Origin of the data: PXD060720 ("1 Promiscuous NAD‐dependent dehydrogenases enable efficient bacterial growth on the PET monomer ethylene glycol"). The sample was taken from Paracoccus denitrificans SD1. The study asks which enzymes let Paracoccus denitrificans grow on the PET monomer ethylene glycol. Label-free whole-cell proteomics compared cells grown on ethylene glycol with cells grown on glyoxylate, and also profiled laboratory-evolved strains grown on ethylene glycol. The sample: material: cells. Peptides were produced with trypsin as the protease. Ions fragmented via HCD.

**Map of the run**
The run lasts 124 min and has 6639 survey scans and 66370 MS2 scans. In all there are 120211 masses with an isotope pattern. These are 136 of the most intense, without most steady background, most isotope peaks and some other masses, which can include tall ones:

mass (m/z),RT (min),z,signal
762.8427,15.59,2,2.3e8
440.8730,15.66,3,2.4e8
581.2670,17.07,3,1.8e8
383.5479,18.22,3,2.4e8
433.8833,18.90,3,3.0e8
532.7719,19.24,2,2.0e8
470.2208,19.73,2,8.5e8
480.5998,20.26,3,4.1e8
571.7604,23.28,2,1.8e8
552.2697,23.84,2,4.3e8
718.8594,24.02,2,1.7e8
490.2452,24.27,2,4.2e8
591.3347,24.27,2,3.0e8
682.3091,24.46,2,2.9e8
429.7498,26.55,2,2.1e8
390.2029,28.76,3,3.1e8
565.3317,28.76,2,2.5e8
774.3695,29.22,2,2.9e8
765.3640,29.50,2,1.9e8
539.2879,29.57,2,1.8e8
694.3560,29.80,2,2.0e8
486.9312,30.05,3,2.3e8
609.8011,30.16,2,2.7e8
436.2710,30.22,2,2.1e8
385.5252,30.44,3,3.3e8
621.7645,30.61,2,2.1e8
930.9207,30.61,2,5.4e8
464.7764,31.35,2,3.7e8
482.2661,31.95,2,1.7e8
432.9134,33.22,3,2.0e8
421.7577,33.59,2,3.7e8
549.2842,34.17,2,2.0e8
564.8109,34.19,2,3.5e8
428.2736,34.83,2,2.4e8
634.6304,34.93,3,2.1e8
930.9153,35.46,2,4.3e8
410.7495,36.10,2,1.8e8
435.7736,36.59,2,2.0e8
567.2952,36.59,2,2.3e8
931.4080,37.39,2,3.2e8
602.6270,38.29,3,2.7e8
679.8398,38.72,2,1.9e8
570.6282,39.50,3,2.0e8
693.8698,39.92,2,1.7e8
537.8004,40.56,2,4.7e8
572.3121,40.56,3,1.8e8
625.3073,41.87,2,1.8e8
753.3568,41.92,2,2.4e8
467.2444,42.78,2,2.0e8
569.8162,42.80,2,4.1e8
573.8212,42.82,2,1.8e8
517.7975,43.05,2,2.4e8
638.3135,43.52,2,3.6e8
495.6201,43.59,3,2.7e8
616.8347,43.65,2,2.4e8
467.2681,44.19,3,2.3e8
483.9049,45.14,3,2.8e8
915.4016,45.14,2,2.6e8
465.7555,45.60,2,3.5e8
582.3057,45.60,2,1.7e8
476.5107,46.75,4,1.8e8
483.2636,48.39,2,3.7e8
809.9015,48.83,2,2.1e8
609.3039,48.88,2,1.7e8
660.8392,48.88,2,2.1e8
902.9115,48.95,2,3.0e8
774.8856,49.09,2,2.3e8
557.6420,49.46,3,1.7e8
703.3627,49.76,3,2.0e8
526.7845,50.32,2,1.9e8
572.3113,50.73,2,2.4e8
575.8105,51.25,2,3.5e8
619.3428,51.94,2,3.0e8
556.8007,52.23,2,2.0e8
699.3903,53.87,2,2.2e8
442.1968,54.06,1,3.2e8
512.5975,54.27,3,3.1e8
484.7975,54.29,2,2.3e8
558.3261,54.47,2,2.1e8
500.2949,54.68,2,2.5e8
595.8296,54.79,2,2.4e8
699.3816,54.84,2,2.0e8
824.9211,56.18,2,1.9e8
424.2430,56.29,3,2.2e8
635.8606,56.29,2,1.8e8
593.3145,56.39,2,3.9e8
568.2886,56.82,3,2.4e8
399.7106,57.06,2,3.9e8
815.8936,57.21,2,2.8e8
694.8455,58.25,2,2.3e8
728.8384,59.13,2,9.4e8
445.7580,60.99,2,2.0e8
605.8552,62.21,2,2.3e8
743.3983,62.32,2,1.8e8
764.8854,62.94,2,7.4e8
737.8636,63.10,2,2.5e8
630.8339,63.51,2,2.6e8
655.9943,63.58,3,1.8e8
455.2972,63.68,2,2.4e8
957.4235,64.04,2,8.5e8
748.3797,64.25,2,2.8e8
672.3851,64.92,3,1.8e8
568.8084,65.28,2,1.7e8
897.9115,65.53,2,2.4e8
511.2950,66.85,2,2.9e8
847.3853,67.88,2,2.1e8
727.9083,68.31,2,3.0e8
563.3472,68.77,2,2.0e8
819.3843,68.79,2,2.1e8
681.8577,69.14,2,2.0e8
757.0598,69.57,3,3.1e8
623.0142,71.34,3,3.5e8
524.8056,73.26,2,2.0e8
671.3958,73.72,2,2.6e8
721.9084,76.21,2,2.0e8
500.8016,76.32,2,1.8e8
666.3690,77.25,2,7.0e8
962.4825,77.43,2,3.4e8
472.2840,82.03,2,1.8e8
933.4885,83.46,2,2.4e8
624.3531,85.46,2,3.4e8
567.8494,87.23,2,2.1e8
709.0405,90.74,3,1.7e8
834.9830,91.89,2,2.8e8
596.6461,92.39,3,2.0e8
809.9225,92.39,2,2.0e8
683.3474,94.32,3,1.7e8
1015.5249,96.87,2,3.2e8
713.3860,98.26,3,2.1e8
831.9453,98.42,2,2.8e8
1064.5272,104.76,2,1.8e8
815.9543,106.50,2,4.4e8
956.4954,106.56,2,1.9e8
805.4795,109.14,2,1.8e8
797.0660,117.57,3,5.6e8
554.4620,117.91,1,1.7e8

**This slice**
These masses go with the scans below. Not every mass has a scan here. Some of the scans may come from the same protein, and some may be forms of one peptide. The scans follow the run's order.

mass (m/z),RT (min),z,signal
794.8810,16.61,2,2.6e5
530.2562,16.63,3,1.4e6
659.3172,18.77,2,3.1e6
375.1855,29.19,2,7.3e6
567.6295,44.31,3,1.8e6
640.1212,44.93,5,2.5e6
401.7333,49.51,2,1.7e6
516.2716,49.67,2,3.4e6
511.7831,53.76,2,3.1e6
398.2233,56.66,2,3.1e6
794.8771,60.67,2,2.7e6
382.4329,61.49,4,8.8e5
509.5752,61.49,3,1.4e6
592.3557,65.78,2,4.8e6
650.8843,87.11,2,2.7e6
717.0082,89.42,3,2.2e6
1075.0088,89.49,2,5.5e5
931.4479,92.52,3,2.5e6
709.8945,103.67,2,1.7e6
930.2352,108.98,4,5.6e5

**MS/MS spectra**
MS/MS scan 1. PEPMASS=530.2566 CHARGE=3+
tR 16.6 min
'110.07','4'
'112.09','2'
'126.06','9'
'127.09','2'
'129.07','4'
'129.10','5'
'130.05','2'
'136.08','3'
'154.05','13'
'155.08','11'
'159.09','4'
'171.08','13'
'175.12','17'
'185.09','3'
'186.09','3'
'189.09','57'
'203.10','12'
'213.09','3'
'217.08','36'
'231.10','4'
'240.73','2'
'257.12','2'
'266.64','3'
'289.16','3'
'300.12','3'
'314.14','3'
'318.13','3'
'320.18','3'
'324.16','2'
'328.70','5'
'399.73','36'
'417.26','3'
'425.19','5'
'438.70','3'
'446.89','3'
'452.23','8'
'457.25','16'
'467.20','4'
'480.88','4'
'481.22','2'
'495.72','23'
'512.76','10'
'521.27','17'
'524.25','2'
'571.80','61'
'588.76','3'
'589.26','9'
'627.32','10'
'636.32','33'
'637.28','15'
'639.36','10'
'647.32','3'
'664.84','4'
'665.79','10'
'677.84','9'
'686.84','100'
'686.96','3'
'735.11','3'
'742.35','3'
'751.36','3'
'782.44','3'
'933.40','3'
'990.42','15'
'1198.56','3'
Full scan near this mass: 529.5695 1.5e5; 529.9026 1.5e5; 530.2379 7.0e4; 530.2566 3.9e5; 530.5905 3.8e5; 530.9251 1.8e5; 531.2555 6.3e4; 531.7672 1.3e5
Potential peptides:
- SETETQDAAPLRDR [99%]
Ions assigned:
- y12 2+, 686.84
- y10 2+, 571.80
- a2, 189.09
- b2, 217.08
- y7 2+, 399.73
- y11 2+, 636.32
- y1, 175.12
- y9 2+, 521.27
- y8 2+, 457.25
- internal ET-CO, 203.10
- y5-NH3, 639.36
- y11-H2O 2+, 627.32
- y9-NH3 2+, 512.76
- y12-H2O 2+, 677.84
- y5 2+, 328.70
- internal ET, 231.10
- internal ET-H2O, 213.09
- y5-NH3 2+, 320.18
- b3-H2O, 300.12
- y13-H2O 2+, 742.35
- b3, 318.13
- b9, 933.40
- y13 2+, 751.36
- precursor-H2O 3+, 524.25
- Imm-R-NH3, 112.09
Looks chimeric with: AGQGPWGGGGDDDKGGR, 3+, precursor 529.57. Ions: b2 129.07, b3 257.12, y3 289.16, b4 314.14, y4 417.26, y11 990.42

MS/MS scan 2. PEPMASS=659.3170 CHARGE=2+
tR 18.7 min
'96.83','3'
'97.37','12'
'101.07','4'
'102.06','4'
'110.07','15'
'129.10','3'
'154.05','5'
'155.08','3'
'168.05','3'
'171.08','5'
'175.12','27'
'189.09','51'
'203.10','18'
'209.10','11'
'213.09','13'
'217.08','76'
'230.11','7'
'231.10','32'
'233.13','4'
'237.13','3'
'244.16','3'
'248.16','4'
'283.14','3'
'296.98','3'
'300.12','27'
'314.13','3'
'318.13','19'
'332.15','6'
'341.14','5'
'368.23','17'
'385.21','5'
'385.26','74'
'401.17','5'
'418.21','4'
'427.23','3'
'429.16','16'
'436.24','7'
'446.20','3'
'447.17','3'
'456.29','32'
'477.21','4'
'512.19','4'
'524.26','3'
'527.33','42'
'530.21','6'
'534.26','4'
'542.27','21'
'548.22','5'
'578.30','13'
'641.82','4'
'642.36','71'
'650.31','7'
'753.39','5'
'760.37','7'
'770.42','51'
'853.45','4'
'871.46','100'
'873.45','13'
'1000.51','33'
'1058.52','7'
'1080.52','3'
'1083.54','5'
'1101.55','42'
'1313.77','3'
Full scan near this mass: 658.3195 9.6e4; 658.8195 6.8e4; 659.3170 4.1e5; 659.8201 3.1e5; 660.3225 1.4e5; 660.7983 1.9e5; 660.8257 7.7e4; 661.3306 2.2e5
Relative to scan 1, the neutral mass is about 271.13 Da lighter. Shared peaks include that scan's b2, b3 and y1. Shifted by that mass, divided by the ion's charge: that scan's y10 2+ to 436.24 (y8 2+ here).
Potential peptides:
- SETETQDAAPLR [99%]
Ions assigned:
- y8, 871.46
- b2, 217.08
- y3, 385.26
- y6, 642.36
- y7, 770.42
- a2, 189.09
- y10, 1101.55
- y5, 527.33
- y9, 1000.51
- internal ET, 231.10
- y4, 456.29
- y1, 175.12
- b3-H2O, 300.12
- y10-H2O 2+, 542.27
- b3, 318.13
- internal ET-CO, 203.10
- y3-NH3, 368.23
- b4-H2O, 429.16
- internal ET-H2O, 213.09
- internal TQ, 230.11
- precursor-H2O 2+, 650.31
- y8 2+, 436.24
- b5-H2O, 530.21
- internal TET, 332.15
- y7-NH3, 753.39
- b5, 548.22
- y10-H2O, 1083.54
- Imm-Q, 101.07
- y8-H2O, 853.45
- Imm-E, 102.06
- internal TET-H2O, 314.13
- b4, 447.17
- y8-H2O 2+, 427.23

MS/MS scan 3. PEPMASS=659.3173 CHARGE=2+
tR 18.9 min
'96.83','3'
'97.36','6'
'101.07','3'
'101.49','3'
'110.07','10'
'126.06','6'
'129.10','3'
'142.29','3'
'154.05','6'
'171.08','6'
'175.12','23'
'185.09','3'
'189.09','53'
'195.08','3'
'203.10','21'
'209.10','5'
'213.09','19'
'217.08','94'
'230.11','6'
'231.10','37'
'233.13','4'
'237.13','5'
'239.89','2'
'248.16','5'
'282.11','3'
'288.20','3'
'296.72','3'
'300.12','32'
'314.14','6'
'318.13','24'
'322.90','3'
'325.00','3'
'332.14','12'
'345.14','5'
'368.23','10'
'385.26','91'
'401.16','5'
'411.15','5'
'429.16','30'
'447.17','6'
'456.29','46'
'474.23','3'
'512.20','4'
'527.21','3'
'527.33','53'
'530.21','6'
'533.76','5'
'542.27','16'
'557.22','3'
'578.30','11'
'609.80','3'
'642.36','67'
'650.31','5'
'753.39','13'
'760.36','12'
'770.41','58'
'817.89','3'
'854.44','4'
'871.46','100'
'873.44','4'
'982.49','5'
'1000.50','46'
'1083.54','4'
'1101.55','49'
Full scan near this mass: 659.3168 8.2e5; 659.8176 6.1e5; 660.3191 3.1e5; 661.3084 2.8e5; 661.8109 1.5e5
The same precursor as scan 2 and at about the same time. Recurring here: scan 2's y3, y4, y5, y6, y7, y8, y9 and y10.
Potential peptides:
- SETETQDAAPLR [99%]
Ions assigned:
- y8, 871.46
- b2, 217.08
- y3, 385.26
- y6, 642.36
- y7, 770.41
- a2, 189.09
- y5, 527.33
- y10, 1101.55
- y4, 456.29
- y9, 1000.50
- internal ET, 231.10
- b3-H2O, 300.12
- b4-H2O, 429.16
- b3, 318.13
- y1, 175.12
- internal ET-CO, 203.10
- internal ET-H2O, 213.09
- y10-H2O 2+, 542.27
- y7-NH3, 753.39
- internal TET, 332.14
- y3-NH3, 368.23
- internal TET-H2O, 314.14
- internal TQ, 230.11
- b4, 447.17
- b5-H2O, 530.21
- y9-H2O, 982.49
- precursor-H2O 2+, 650.31
- internal TQD, 345.14
- y8-NH3, 854.44
- y10-H2O, 1083.54
- y2, 288.20
- Imm-Q, 101.07

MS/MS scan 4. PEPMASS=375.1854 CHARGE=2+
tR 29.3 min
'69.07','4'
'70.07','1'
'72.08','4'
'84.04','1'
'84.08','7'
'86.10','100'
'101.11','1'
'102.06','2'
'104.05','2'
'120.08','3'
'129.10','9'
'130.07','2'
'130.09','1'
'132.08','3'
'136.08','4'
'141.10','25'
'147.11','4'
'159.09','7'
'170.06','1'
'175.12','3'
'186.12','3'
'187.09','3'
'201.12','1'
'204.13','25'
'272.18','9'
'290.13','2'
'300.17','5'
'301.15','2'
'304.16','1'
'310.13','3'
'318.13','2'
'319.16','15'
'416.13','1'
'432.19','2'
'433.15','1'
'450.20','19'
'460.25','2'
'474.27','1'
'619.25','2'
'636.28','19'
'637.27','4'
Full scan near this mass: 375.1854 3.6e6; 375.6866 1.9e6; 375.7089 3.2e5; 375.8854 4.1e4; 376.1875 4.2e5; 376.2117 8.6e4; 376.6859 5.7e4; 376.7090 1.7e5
Potential peptides: unidentified

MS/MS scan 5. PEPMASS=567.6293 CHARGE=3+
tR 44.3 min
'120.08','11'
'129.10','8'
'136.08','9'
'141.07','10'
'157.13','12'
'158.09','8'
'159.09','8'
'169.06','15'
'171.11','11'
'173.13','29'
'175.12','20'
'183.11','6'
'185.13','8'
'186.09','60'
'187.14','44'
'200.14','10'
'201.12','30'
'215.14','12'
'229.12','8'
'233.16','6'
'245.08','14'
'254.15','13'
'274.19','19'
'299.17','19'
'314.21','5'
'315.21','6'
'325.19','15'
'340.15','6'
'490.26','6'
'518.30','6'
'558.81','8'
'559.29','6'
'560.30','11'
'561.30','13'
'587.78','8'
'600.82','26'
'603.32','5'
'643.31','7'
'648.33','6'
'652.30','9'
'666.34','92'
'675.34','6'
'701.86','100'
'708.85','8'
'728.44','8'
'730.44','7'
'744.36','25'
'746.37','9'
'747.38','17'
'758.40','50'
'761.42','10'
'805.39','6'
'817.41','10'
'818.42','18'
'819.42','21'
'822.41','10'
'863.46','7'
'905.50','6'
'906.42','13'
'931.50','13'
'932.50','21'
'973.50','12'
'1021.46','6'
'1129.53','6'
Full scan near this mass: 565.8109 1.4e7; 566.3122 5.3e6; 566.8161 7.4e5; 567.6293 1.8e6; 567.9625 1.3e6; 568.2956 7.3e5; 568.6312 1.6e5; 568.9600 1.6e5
Potential peptides:
- ANLAMARPDLSASEVR [99%]
Ions assigned:
- y13 2+, 701.86
- y12 2+, 666.34
- b2, 186.09
- y14 2+, 758.40
- internal LS, 201.12
- internal LS-CO, 173.13
- y11 2+, 600.82
- y1, 175.12
- y2, 274.19
- b3, 299.17
- b2-NH3, 169.06
- y5, 561.30
- y9, 973.50
- internal LA-CO, 157.13
- y7, 761.42
- internal LA, 185.13
- internal DL, 229.12
- a2, 158.09
- internal LS-H2O, 183.11
- y4, 490.26
- y6, 648.33

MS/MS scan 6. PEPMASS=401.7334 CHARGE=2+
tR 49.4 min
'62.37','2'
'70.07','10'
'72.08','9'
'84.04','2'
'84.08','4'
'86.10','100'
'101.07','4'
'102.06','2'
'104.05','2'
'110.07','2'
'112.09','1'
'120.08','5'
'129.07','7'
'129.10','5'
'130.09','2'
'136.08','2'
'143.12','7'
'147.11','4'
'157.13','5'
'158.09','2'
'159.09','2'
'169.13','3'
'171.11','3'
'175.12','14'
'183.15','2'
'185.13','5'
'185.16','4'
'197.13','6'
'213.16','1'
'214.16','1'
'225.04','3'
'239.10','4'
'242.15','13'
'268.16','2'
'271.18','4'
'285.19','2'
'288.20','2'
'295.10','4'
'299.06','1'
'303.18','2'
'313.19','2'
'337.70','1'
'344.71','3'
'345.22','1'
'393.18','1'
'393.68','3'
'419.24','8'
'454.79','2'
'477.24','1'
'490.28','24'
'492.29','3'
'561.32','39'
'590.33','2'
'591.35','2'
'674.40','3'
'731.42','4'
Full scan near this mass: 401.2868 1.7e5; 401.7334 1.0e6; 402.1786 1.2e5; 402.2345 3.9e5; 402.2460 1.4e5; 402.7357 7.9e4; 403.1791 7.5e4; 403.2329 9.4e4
Potential peptides:
- AGLAAMLR [99%]
Ions assigned:
- Imm-L/I, 86.10
- y5, 561.32
- y4, 490.28
- y1, 175.12
- b3, 242.15
- y3, 419.24
- b2, 129.07
- internal GL-CO, 143.12
- internal LA-CO, 157.13
- internal LA, 185.13
- a2, 101.07
- y7, 731.42
- y2-NH3, 271.18
- internal GL, 171.11
- y6, 674.40
- y2, 288.20
- b4, 313.19
- y1-NH3, 158.09
- Imm-M, 104.05
- a4, 285.19
- Imm-R-NH3, 112.09
- a3, 214.16
- y6 2+, 337.70

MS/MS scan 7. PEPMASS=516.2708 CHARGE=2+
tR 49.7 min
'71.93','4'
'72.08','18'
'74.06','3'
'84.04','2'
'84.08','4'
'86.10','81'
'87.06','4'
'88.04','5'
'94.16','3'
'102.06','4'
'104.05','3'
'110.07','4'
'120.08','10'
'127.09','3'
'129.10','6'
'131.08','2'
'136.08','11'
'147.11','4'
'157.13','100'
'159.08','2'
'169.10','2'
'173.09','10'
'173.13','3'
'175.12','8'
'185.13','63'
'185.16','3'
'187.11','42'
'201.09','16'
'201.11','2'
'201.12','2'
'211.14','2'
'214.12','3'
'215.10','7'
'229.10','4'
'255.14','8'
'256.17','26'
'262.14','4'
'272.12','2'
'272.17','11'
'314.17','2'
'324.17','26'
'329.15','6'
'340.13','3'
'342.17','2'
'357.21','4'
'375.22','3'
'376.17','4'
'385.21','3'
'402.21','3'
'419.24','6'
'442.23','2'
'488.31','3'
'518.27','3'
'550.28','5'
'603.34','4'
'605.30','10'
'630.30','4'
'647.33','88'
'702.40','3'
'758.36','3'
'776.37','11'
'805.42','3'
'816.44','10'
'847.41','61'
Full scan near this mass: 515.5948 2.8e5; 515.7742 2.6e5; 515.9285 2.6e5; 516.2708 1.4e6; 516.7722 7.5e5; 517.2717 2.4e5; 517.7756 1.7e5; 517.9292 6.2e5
Potential peptides:
- AIAEPMFPR [99%]
Ions assigned:
- a2, 157.13
- y5, 647.33
- Imm-L/I, 86.10
- b2, 185.13
- y7, 847.41
- b3, 256.17
- y5 2+, 324.17
- internal AE, 201.09
- y2, 272.17
- y6, 776.37
- internal AE-CO, 173.09
- Imm-F, 120.08
- y2-NH3, 255.14
- y1, 175.12
- y3, 419.24
- y4, 550.28
- Imm-E, 102.06
- a4, 357.21
- internal PM, 229.10
- y5-NH3, 630.30
- internal PMF, 376.17
- y6-H2O, 758.36
- Imm-M, 104.05
- y3-NH3, 402.21
- b4, 385.21
- Imm-E-H2O, 84.04
- internal PM-CO, 201.11
- internal IAE, 314.17
Looks chimeric with: DVNVDLLDK, 2+, precursor 515.77. Ions: y1 147.11, b2 215.10, y2 262.14, b3 329.15, y3 375.22, y4 488.31, y5 603.34, y6 702.40, y7 816.44

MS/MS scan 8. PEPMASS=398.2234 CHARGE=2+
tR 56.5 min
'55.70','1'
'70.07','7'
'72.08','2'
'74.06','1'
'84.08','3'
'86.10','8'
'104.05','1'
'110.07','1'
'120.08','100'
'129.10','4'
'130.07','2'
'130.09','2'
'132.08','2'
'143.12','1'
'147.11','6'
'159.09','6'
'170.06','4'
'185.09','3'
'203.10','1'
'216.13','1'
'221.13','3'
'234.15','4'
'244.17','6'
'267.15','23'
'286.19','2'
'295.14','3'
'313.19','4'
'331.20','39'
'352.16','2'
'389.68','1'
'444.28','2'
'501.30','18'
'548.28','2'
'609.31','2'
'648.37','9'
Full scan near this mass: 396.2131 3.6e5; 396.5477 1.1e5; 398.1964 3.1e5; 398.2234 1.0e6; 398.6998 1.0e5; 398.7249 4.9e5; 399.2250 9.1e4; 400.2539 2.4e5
Potential peptides:
- FFGLPSK [99%]
Ions assigned:
- Imm-F, 120.08
- y3, 331.20
- a2, 267.15
- y5, 501.30
- y6, 648.37
- Imm-L/I, 86.10
- Imm-P, 70.07
- y1, 147.11
- y2, 234.15
- y1-H2O, 129.10
- y3-H2O, 313.19
- internal PS, 185.09
- b2, 295.14
- Imm-K-NH3, 84.08
- b3, 352.16
- y1-NH3, 130.09
- y4, 444.28
- y2-H2O, 216.13

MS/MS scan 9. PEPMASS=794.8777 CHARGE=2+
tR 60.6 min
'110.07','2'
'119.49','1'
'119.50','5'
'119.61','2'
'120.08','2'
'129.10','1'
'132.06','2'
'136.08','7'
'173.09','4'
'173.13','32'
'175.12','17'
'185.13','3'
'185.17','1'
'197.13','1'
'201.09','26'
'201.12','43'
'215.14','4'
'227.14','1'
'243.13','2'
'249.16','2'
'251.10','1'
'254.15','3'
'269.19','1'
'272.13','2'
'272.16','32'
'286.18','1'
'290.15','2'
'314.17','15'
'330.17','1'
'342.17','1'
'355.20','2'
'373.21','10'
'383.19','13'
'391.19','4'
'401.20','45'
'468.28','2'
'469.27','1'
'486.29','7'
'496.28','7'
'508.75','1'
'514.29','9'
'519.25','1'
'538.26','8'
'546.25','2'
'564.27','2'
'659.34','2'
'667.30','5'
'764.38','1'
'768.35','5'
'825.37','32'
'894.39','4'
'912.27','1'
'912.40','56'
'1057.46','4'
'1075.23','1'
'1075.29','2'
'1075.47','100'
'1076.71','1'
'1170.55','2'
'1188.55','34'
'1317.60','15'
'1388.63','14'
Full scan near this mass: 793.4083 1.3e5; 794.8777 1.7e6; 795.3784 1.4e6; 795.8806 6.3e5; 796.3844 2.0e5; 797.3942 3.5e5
Potential peptides:
- SLAEIYSGTEFTDR [99%]
Ions assigned:
- y9, 1075.47
- y8, 912.40
- b4, 401.20
- b2, 201.12
- y10, 1188.55
- a2, 173.13
- b3, 272.16
- y7, 825.37
- internal AE, 201.09
- y1, 175.12
- internal LAE, 314.17
- y11, 1317.60
- y12, 1388.63
- b4-H2O, 383.19
- a4, 373.21
- b5, 514.29
- y4, 538.26
- Imm-Y, 136.08
- b5-H2O, 496.28
- a5, 486.29
- y5, 667.30
- y6, 768.35
- y9-H2O, 1057.46
- y3, 391.19
- y8-H2O, 894.39
- internal AE-CO, 173.09
- internal EI-CO, 215.14
- b3-H2O, 254.15
- internal LA, 185.13
- Imm-F, 120.08
- internal EI, 243.13
- b6-H2O, 659.34
- y2, 290.15
- b7, 764.38
- internal YS, 251.10

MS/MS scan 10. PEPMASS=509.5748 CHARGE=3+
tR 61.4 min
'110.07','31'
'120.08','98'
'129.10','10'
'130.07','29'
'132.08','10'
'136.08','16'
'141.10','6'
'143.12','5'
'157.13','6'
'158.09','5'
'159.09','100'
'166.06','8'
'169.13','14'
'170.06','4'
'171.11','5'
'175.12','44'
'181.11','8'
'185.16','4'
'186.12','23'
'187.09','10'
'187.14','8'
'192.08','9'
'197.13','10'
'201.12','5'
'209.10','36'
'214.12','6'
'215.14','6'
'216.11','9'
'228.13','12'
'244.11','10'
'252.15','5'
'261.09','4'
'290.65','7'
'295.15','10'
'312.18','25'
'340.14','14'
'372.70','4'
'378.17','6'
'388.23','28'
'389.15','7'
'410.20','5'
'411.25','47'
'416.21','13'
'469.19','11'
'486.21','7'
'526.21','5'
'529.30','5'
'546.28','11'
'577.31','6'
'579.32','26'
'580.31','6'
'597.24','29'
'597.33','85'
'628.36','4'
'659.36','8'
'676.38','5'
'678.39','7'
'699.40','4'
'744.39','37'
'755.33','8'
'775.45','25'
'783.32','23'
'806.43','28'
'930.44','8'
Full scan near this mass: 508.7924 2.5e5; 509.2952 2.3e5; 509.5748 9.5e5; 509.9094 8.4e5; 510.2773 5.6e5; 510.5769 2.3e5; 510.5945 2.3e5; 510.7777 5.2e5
Potential peptides:
- AHMEQWFWVHR [99%]
Ions assigned:
- Imm-W, 159.09
- Imm-F, 120.08
- y4, 597.33
- y3, 411.25
- y1, 175.12
- y5, 744.39
- b2, 209.10
- Imm-H, 110.07
- b5, 597.24
- y2, 312.18
- b6, 783.32
- b3, 340.14
- b4, 469.19
- y2-NH3, 295.15
- a2, 181.11
- a6, 755.33
- internal MEQ, 389.15
- y4-NH3 2+, 290.65
- y1-NH3, 158.09
- internal HMEQ, 526.21
- y5 2+, 372.70
- internal ME, 261.09

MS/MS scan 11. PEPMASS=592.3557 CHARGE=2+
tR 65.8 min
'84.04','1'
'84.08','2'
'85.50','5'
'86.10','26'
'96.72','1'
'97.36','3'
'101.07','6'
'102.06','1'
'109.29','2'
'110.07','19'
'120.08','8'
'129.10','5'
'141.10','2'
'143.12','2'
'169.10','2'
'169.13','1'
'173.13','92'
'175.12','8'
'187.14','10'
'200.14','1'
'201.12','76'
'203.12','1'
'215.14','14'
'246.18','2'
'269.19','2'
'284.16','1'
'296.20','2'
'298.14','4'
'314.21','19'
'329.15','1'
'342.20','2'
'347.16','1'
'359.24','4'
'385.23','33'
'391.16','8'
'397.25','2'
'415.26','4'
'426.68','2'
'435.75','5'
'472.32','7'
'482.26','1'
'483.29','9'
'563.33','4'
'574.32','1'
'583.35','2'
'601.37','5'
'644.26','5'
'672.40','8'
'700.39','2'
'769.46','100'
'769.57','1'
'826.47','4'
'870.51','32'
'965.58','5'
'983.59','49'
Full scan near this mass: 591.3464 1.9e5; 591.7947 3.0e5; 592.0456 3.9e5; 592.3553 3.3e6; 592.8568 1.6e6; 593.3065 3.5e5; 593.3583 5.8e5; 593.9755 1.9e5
Potential peptides:
- TVLTPAELALR [99%]
Ions assigned:
- y7, 769.46
- a2, 173.13
- b2, 201.12
- y9, 983.59
- y7 2+, 385.23
- y8, 870.51
- Imm-L/I, 86.10
- b3, 314.21
- internal LT, 215.14
- internal LT-CO, 187.14
- y9-H2O 2+, 483.29
- y1, 175.12
- y6, 672.40
- y4, 472.32
- y9-H2O, 965.58
- y5, 601.37
- y8 2+, 435.75
- b4, 415.26
- internal PAE, 298.14
- y3, 359.24
- b4-H2O, 397.25
- internal PA, 169.10
- b6, 583.35
- b3-H2O, 296.20
- internal PA-CO, 141.10
- internal PAELA, 482.26
- Imm-E-H2O, 84.04
- Imm-E, 102.06

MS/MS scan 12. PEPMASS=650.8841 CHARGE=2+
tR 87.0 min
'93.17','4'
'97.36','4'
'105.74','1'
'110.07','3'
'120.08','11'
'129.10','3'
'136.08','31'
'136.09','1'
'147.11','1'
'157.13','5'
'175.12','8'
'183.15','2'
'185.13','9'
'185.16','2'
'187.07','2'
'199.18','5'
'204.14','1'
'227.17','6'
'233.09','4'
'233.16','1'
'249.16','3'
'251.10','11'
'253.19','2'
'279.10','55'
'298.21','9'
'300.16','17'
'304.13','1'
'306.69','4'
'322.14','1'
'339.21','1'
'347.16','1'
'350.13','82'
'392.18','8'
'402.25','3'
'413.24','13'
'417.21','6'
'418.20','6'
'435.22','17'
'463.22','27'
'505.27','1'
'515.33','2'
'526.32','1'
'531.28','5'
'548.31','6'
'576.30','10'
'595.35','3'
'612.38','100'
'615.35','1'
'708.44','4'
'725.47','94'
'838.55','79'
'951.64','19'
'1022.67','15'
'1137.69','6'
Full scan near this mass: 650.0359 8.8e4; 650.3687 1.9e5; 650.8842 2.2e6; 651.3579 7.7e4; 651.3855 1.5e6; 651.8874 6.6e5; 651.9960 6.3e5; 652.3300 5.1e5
Potential peptides:
- YDALILPIAGVR [99%]
Ions assigned:
- y6, 612.38
- y7, 725.47
- b3, 350.13
- y8, 838.55
- b2, 279.10
- Imm-Y, 136.08
- b4, 463.22
- y9, 951.64
- internal DAL, 300.16
- a4, 435.22
- y10, 1022.67
- internal DALI, 413.24
- a2, 251.10
- b5, 576.30
- internal ALI, 298.21
- internal AL, 185.13
- y1, 175.12
- a5, 548.31
- internal LI, 227.17
- y11, 1137.69
- internal AL-CO, 157.13
- internal LI-CO, 199.18
- y6 2+, 306.69
- y7-NH3, 708.44
- y6-NH3, 595.35
- y4, 402.25
- internal DA, 187.07
- y5, 515.33
- a3, 322.14
- internal PIAG, 339.21

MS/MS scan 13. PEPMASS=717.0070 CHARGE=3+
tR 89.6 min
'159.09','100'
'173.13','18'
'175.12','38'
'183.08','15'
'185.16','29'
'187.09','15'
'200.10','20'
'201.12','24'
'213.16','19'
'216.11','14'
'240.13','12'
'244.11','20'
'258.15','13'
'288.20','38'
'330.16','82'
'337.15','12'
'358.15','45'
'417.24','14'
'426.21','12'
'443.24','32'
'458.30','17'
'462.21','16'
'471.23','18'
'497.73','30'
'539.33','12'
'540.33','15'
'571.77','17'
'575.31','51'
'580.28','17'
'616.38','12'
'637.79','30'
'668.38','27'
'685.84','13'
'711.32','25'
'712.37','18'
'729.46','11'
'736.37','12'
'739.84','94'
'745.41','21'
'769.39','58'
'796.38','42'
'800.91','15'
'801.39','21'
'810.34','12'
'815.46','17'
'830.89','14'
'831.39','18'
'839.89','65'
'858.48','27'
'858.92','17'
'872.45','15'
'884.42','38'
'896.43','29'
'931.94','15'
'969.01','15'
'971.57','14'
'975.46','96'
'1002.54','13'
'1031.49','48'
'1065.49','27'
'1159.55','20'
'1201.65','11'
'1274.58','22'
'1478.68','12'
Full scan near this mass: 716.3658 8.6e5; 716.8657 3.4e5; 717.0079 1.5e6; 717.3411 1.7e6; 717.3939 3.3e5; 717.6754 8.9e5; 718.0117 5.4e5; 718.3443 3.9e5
Potential peptides:
- GGGWLSLGFDQFDGHGTELR [99%]
Ions assigned:
- Imm-W, 159.09
- y13 2+, 739.84
- a4, 330.16
- y15 2+, 839.89
- y7, 769.39
- y5, 575.31
- y9, 1031.49
- b4, 358.15
- y14 2+, 796.38
- y2, 288.20
- y8, 884.42
- y1, 175.12
- a5, 443.24
- y11 2+, 637.79
- y16 2+, 896.43
- y12 2+, 711.32
- internal LS, 201.12
- y11, 1274.58
- y10, 1159.55
- y6, 712.37
- b5, 471.23
- internal LS-CO, 173.13
- y15-NH3 2+, 831.39
- y10-NH3 2+, 571.77
- y10 2+, 580.28
- y3, 417.24
- y15-H2O 2+, 830.89
- internal SLG, 258.15
- y13, 1478.68
- internal SLG-H2O, 240.13

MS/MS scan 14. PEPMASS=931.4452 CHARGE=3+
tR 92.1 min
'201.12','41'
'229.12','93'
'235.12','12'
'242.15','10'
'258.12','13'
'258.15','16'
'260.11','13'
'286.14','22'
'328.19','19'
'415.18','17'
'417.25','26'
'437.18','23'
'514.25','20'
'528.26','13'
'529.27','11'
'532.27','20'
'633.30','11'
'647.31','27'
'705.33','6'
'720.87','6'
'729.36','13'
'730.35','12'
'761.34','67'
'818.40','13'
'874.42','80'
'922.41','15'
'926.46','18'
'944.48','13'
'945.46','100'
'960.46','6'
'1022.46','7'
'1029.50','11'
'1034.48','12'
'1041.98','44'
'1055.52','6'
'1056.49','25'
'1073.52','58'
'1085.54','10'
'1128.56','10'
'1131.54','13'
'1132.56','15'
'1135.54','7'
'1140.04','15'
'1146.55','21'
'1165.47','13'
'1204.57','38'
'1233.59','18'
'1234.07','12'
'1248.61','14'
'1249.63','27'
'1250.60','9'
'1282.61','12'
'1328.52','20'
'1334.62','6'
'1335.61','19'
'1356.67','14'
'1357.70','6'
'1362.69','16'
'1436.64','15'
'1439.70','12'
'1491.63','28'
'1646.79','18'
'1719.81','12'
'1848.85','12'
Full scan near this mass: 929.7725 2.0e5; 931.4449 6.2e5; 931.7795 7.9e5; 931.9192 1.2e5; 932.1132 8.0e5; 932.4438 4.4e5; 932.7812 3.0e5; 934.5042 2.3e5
Potential peptides:
- VEVGEPVPHSDPITMMQALNDDLER [99%]
Ions assigned:
- y8, 945.46
- b2, 229.12
- y7, 874.42
- y6, 761.34
- y9, 1073.52
- y18 2+, 1041.98
- a2, 201.12
- y10, 1204.57
- y5, 647.31
- y3, 417.25
- y9-NH3, 1056.49
- internal PHSD, 437.18
- internal EVG, 286.14
- b11, 1146.55
- b5, 514.25
- y4, 532.27
- y11, 1335.61
- b3, 328.19
- y14, 1646.79
- b9-H2O, 926.46
- internal EVGE, 415.18
- y12, 1436.64
- y20 2+, 1140.04
- b13, 1356.67
- y20-NH3 2+, 1131.54
- y9-H2O 2+, 528.26
- b14 2+, 729.36
- y4-NH3 2+, 258.12
- b9, 944.48
- internal MQ, 260.11
- y16, 1848.85
- y23 2+, 1282.61
- b16, 1719.81
- b14-H2O, 1439.70
- internal PH, 235.12
- internal PVPHSD, 633.30
- y9-H2O, 1055.52

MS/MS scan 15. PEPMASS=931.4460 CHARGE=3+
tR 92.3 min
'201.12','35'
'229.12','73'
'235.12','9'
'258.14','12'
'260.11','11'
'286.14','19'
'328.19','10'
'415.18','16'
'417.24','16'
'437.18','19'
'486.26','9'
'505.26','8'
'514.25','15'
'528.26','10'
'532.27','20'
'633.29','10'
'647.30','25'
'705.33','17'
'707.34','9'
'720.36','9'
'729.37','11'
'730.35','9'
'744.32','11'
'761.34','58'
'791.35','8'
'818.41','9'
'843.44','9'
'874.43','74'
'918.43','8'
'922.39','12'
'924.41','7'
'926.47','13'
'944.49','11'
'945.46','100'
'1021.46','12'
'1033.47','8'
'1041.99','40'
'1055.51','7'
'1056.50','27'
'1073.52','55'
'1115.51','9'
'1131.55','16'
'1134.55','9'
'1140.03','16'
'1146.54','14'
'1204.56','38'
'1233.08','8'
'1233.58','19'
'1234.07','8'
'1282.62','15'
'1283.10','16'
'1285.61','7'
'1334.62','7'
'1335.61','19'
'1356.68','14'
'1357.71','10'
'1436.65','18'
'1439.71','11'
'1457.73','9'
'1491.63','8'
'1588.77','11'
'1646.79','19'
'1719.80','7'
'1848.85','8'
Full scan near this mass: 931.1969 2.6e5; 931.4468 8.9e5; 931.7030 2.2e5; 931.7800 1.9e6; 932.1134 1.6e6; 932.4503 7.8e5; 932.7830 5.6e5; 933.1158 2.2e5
The same precursor as scan 14 and at about the same time. The peaks in common include that scan's y10, y11, y12, y14, y16, y18 2+, y20 2+ and y23 2+.
Potential peptides:
- VEVGEPVPHSDPITMMQALNDDLER [99%]
Ions assigned:
- y8, 945.46
- y7, 874.43
- b2, 229.12
- y6, 761.34
- y9, 1073.52
- y18 2+, 1041.99
- y10, 1204.56
- a2, 201.12
- y9-NH3, 1056.50
- y5, 647.30
- y4, 532.27
- y11, 1335.61
- internal PHSD, 437.18
- y22 2+ 13C, 1233.58
- internal EVG, 286.14
- y14, 1646.79
- y12, 1436.65
- internal EVGE, 415.18
- y20 2+, 1140.03
- y3, 417.24
- y23 2+, 1282.62
- b5, 514.25
- b13, 1356.68
- b11, 1146.54
- b9-H2O, 926.47
- b14 2+, 729.37
- internal MQ, 260.11
- b9, 944.49
- b14-H2O, 1439.71
- y6-NH3, 744.32
- b15, 1588.77
- y9-H2O 2+, 528.26
- b3, 328.19
- internal PH, 235.12
- b14, 1457.73
- b14-H2O 2+, 720.36
- a5, 486.26
- y18-NH3 2+, 1033.47
- y22 2+, 1233.08
- y16, 1848.85
- b16, 1719.80
- y9-H2O, 1055.51

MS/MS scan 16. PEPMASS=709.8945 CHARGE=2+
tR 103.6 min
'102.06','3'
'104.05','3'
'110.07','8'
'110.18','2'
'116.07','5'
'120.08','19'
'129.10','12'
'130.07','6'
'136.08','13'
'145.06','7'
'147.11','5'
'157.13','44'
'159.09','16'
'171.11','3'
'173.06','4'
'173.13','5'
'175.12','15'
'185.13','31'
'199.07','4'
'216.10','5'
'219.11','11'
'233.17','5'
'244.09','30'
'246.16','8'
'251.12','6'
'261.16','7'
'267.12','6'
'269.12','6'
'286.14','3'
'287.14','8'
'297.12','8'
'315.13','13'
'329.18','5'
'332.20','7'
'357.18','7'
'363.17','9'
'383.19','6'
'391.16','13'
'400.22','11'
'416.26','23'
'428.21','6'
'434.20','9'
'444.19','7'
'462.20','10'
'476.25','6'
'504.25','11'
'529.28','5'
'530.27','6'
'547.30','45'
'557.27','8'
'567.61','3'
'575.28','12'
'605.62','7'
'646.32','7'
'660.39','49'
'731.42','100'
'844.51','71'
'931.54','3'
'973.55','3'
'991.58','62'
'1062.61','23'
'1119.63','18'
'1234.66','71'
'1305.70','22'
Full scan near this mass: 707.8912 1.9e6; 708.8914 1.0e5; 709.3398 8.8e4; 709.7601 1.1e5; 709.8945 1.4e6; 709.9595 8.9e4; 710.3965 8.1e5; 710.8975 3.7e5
Potential peptides:
- IAN[Deamidated]GAFLAIMGLAR [99%]
Ions assigned:
- y7, 731.42
- y8, 844.51
- y12, 1234.66
- y9, 991.58
- y6, 660.39
- y5, 547.30
- a2, 157.13
- b2, 185.13
- internal AN[Deamidated]G, 244.09
- y10, 1062.61
- y4, 416.26
- y13, 1305.70
- Imm-F, 120.08
- y11, 1119.63
- y1, 175.12
- internal AN[Deamidated]GA, 315.13
- internal N[Deamidated]GAF, 391.16
- b6, 575.28
- a5, 400.22
- internal AF, 219.11
- b6-H2O, 557.27
- y2, 246.16
- internal N[Deamidated]G-CO, 145.06
- b4, 357.18
- internal FL, 261.16
- internal AFL, 332.20
- b5, 428.21
- a4, 329.18
- internal FL-CO, 233.17
- internal N[Deamidated]G, 173.06
- Imm-M, 104.05
- internal GL, 171.11

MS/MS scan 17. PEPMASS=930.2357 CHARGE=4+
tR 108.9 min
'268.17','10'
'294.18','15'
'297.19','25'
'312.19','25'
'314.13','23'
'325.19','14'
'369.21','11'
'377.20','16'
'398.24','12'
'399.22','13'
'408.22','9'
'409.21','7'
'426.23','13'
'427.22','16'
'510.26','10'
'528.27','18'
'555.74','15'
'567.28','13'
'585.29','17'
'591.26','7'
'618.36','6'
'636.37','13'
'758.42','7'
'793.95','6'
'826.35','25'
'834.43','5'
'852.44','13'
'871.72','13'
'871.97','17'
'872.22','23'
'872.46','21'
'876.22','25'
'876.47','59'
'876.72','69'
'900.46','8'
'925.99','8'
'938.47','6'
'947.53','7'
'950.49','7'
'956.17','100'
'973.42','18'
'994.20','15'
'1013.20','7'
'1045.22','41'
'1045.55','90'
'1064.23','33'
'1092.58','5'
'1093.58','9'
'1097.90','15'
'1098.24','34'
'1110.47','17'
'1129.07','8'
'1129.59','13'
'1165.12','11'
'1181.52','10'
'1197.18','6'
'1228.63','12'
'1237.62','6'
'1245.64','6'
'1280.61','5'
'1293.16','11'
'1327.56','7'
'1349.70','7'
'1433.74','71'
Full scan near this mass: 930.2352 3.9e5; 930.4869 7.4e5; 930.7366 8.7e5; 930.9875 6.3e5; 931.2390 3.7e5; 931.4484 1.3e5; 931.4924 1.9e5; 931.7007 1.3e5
Potential peptides:
- TDPLTGPGLPALEQAAQAGRPVILAVAHFGNYDAMR [90%]
Ions assigned:
- y27 3+, 956.17
- y30 3+ 13C, 1045.55
- y27 2+, 1433.74
- y34 4+ 13C2, 876.72
- y34 4+ 13C, 876.47
- y30 3+, 1045.22
- y32 3+ 13C, 1098.24
- y31 3+, 1064.23
- internal PLT, 312.19
- y34 4+, 876.22
- y7, 826.35
- b3, 314.13
- y8, 973.42
- b5, 528.27
- b6, 585.29
- y9, 1110.47
- y3, 377.20
- b4, 427.22
- internal PLT-H2O, 294.18
- y9 2+, 555.74
- y32 3+, 1097.90
- internal GPGL, 325.19
- a4, 399.22
- b9, 852.44
- b6-H2O, 567.28
- y23 2+, 1228.63
- internal PLTG, 369.21
- y24 2+, 1293.16
- b5-H2O, 510.26
- internal PGL, 268.17
- y10, 1181.52
- y20 2+, 1093.58
- precursor-NH3 4+, 925.99
- y25 2+, 1349.70
- b4-H2O, 409.21
- y10 2+, 591.26
- b9-H2O, 834.43

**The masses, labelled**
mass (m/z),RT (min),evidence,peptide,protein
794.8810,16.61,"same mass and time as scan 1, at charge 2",SETETQDAAPLRDR,Lipid A biosynthesis acyltransferase (A1B1I4)
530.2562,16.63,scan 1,SETETQDAAPLRDR,Lipid A biosynthesis acyltransferase (A1B1I4)
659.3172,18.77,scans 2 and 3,SETETQDAAPLR,Lipid A biosynthesis acyltransferase (A1B1I4)
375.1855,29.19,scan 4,unknown,-
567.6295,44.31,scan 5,ANLAMARPDLSASEVR,Lipid A biosynthesis acyltransferase (A1B1I4)
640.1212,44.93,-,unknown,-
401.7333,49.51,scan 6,AGLAAMLR,Lipid A biosynthesis acyltransferase (A1B1I4)
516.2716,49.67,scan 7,AIAEPMFPR,Lipid A biosynthesis acyltransferase (A1B1I4)
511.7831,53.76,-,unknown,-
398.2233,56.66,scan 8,FFGLPSK,Lipid A biosynthesis acyltransferase (A1B1I4)
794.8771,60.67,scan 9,SLAEIYSGTEFTDR,Lipid A biosynthesis acyltransferase (A1B1I4)
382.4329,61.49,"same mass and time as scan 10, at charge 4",AHMEQWFWVHR,Lipid A biosynthesis acyltransferase (A1B1I4)
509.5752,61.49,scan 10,AHMEQWFWVHR,Lipid A biosynthesis acyltransferase (A1B1I4)
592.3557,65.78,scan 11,TVLTPAELALR,Lipid A biosynthesis acyltransferase (A1B1I4)
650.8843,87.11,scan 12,YDALILPIAGVR,Lipid A biosynthesis acyltransferase (A1B1I4)
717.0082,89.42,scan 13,GGGWLSLGFDQFDGHGTELR,Lipid A biosynthesis acyltransferase (A1B1I4)
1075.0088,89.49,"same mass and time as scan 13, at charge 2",GGGWLSLGFDQFDGHGTELR,Lipid A biosynthesis acyltransferase (A1B1I4)
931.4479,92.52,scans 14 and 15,VEVGEPVPHSDPITMMQALNDDLER,Lipid A biosynthesis acyltransferase (A1B1I4)
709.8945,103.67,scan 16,IAN[Deamidated]GAFLAIMGLAR,Lipid A biosynthesis acyltransferase (A1B1I4)
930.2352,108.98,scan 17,TDPLTGPGLPALEQAAQAGRPVILAVAHFGNYDAMR,Lipid A biosynthesis acyltransferase (A1B1I4)

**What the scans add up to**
- Scans 1, 2, 3, 5, 6, 7, 8, 9, 10, 11, 12, 13, 14, 15, 16 and 17: 14 peptides of Lipid A biosynthesis acyltransferase (Pden_1273, A1B1I4). These scans cover residues 2-29, 60-75, 88-101, 105-140, 172-180, 183-190, 194-243, 252-276 and 280-290 of its 296 residues.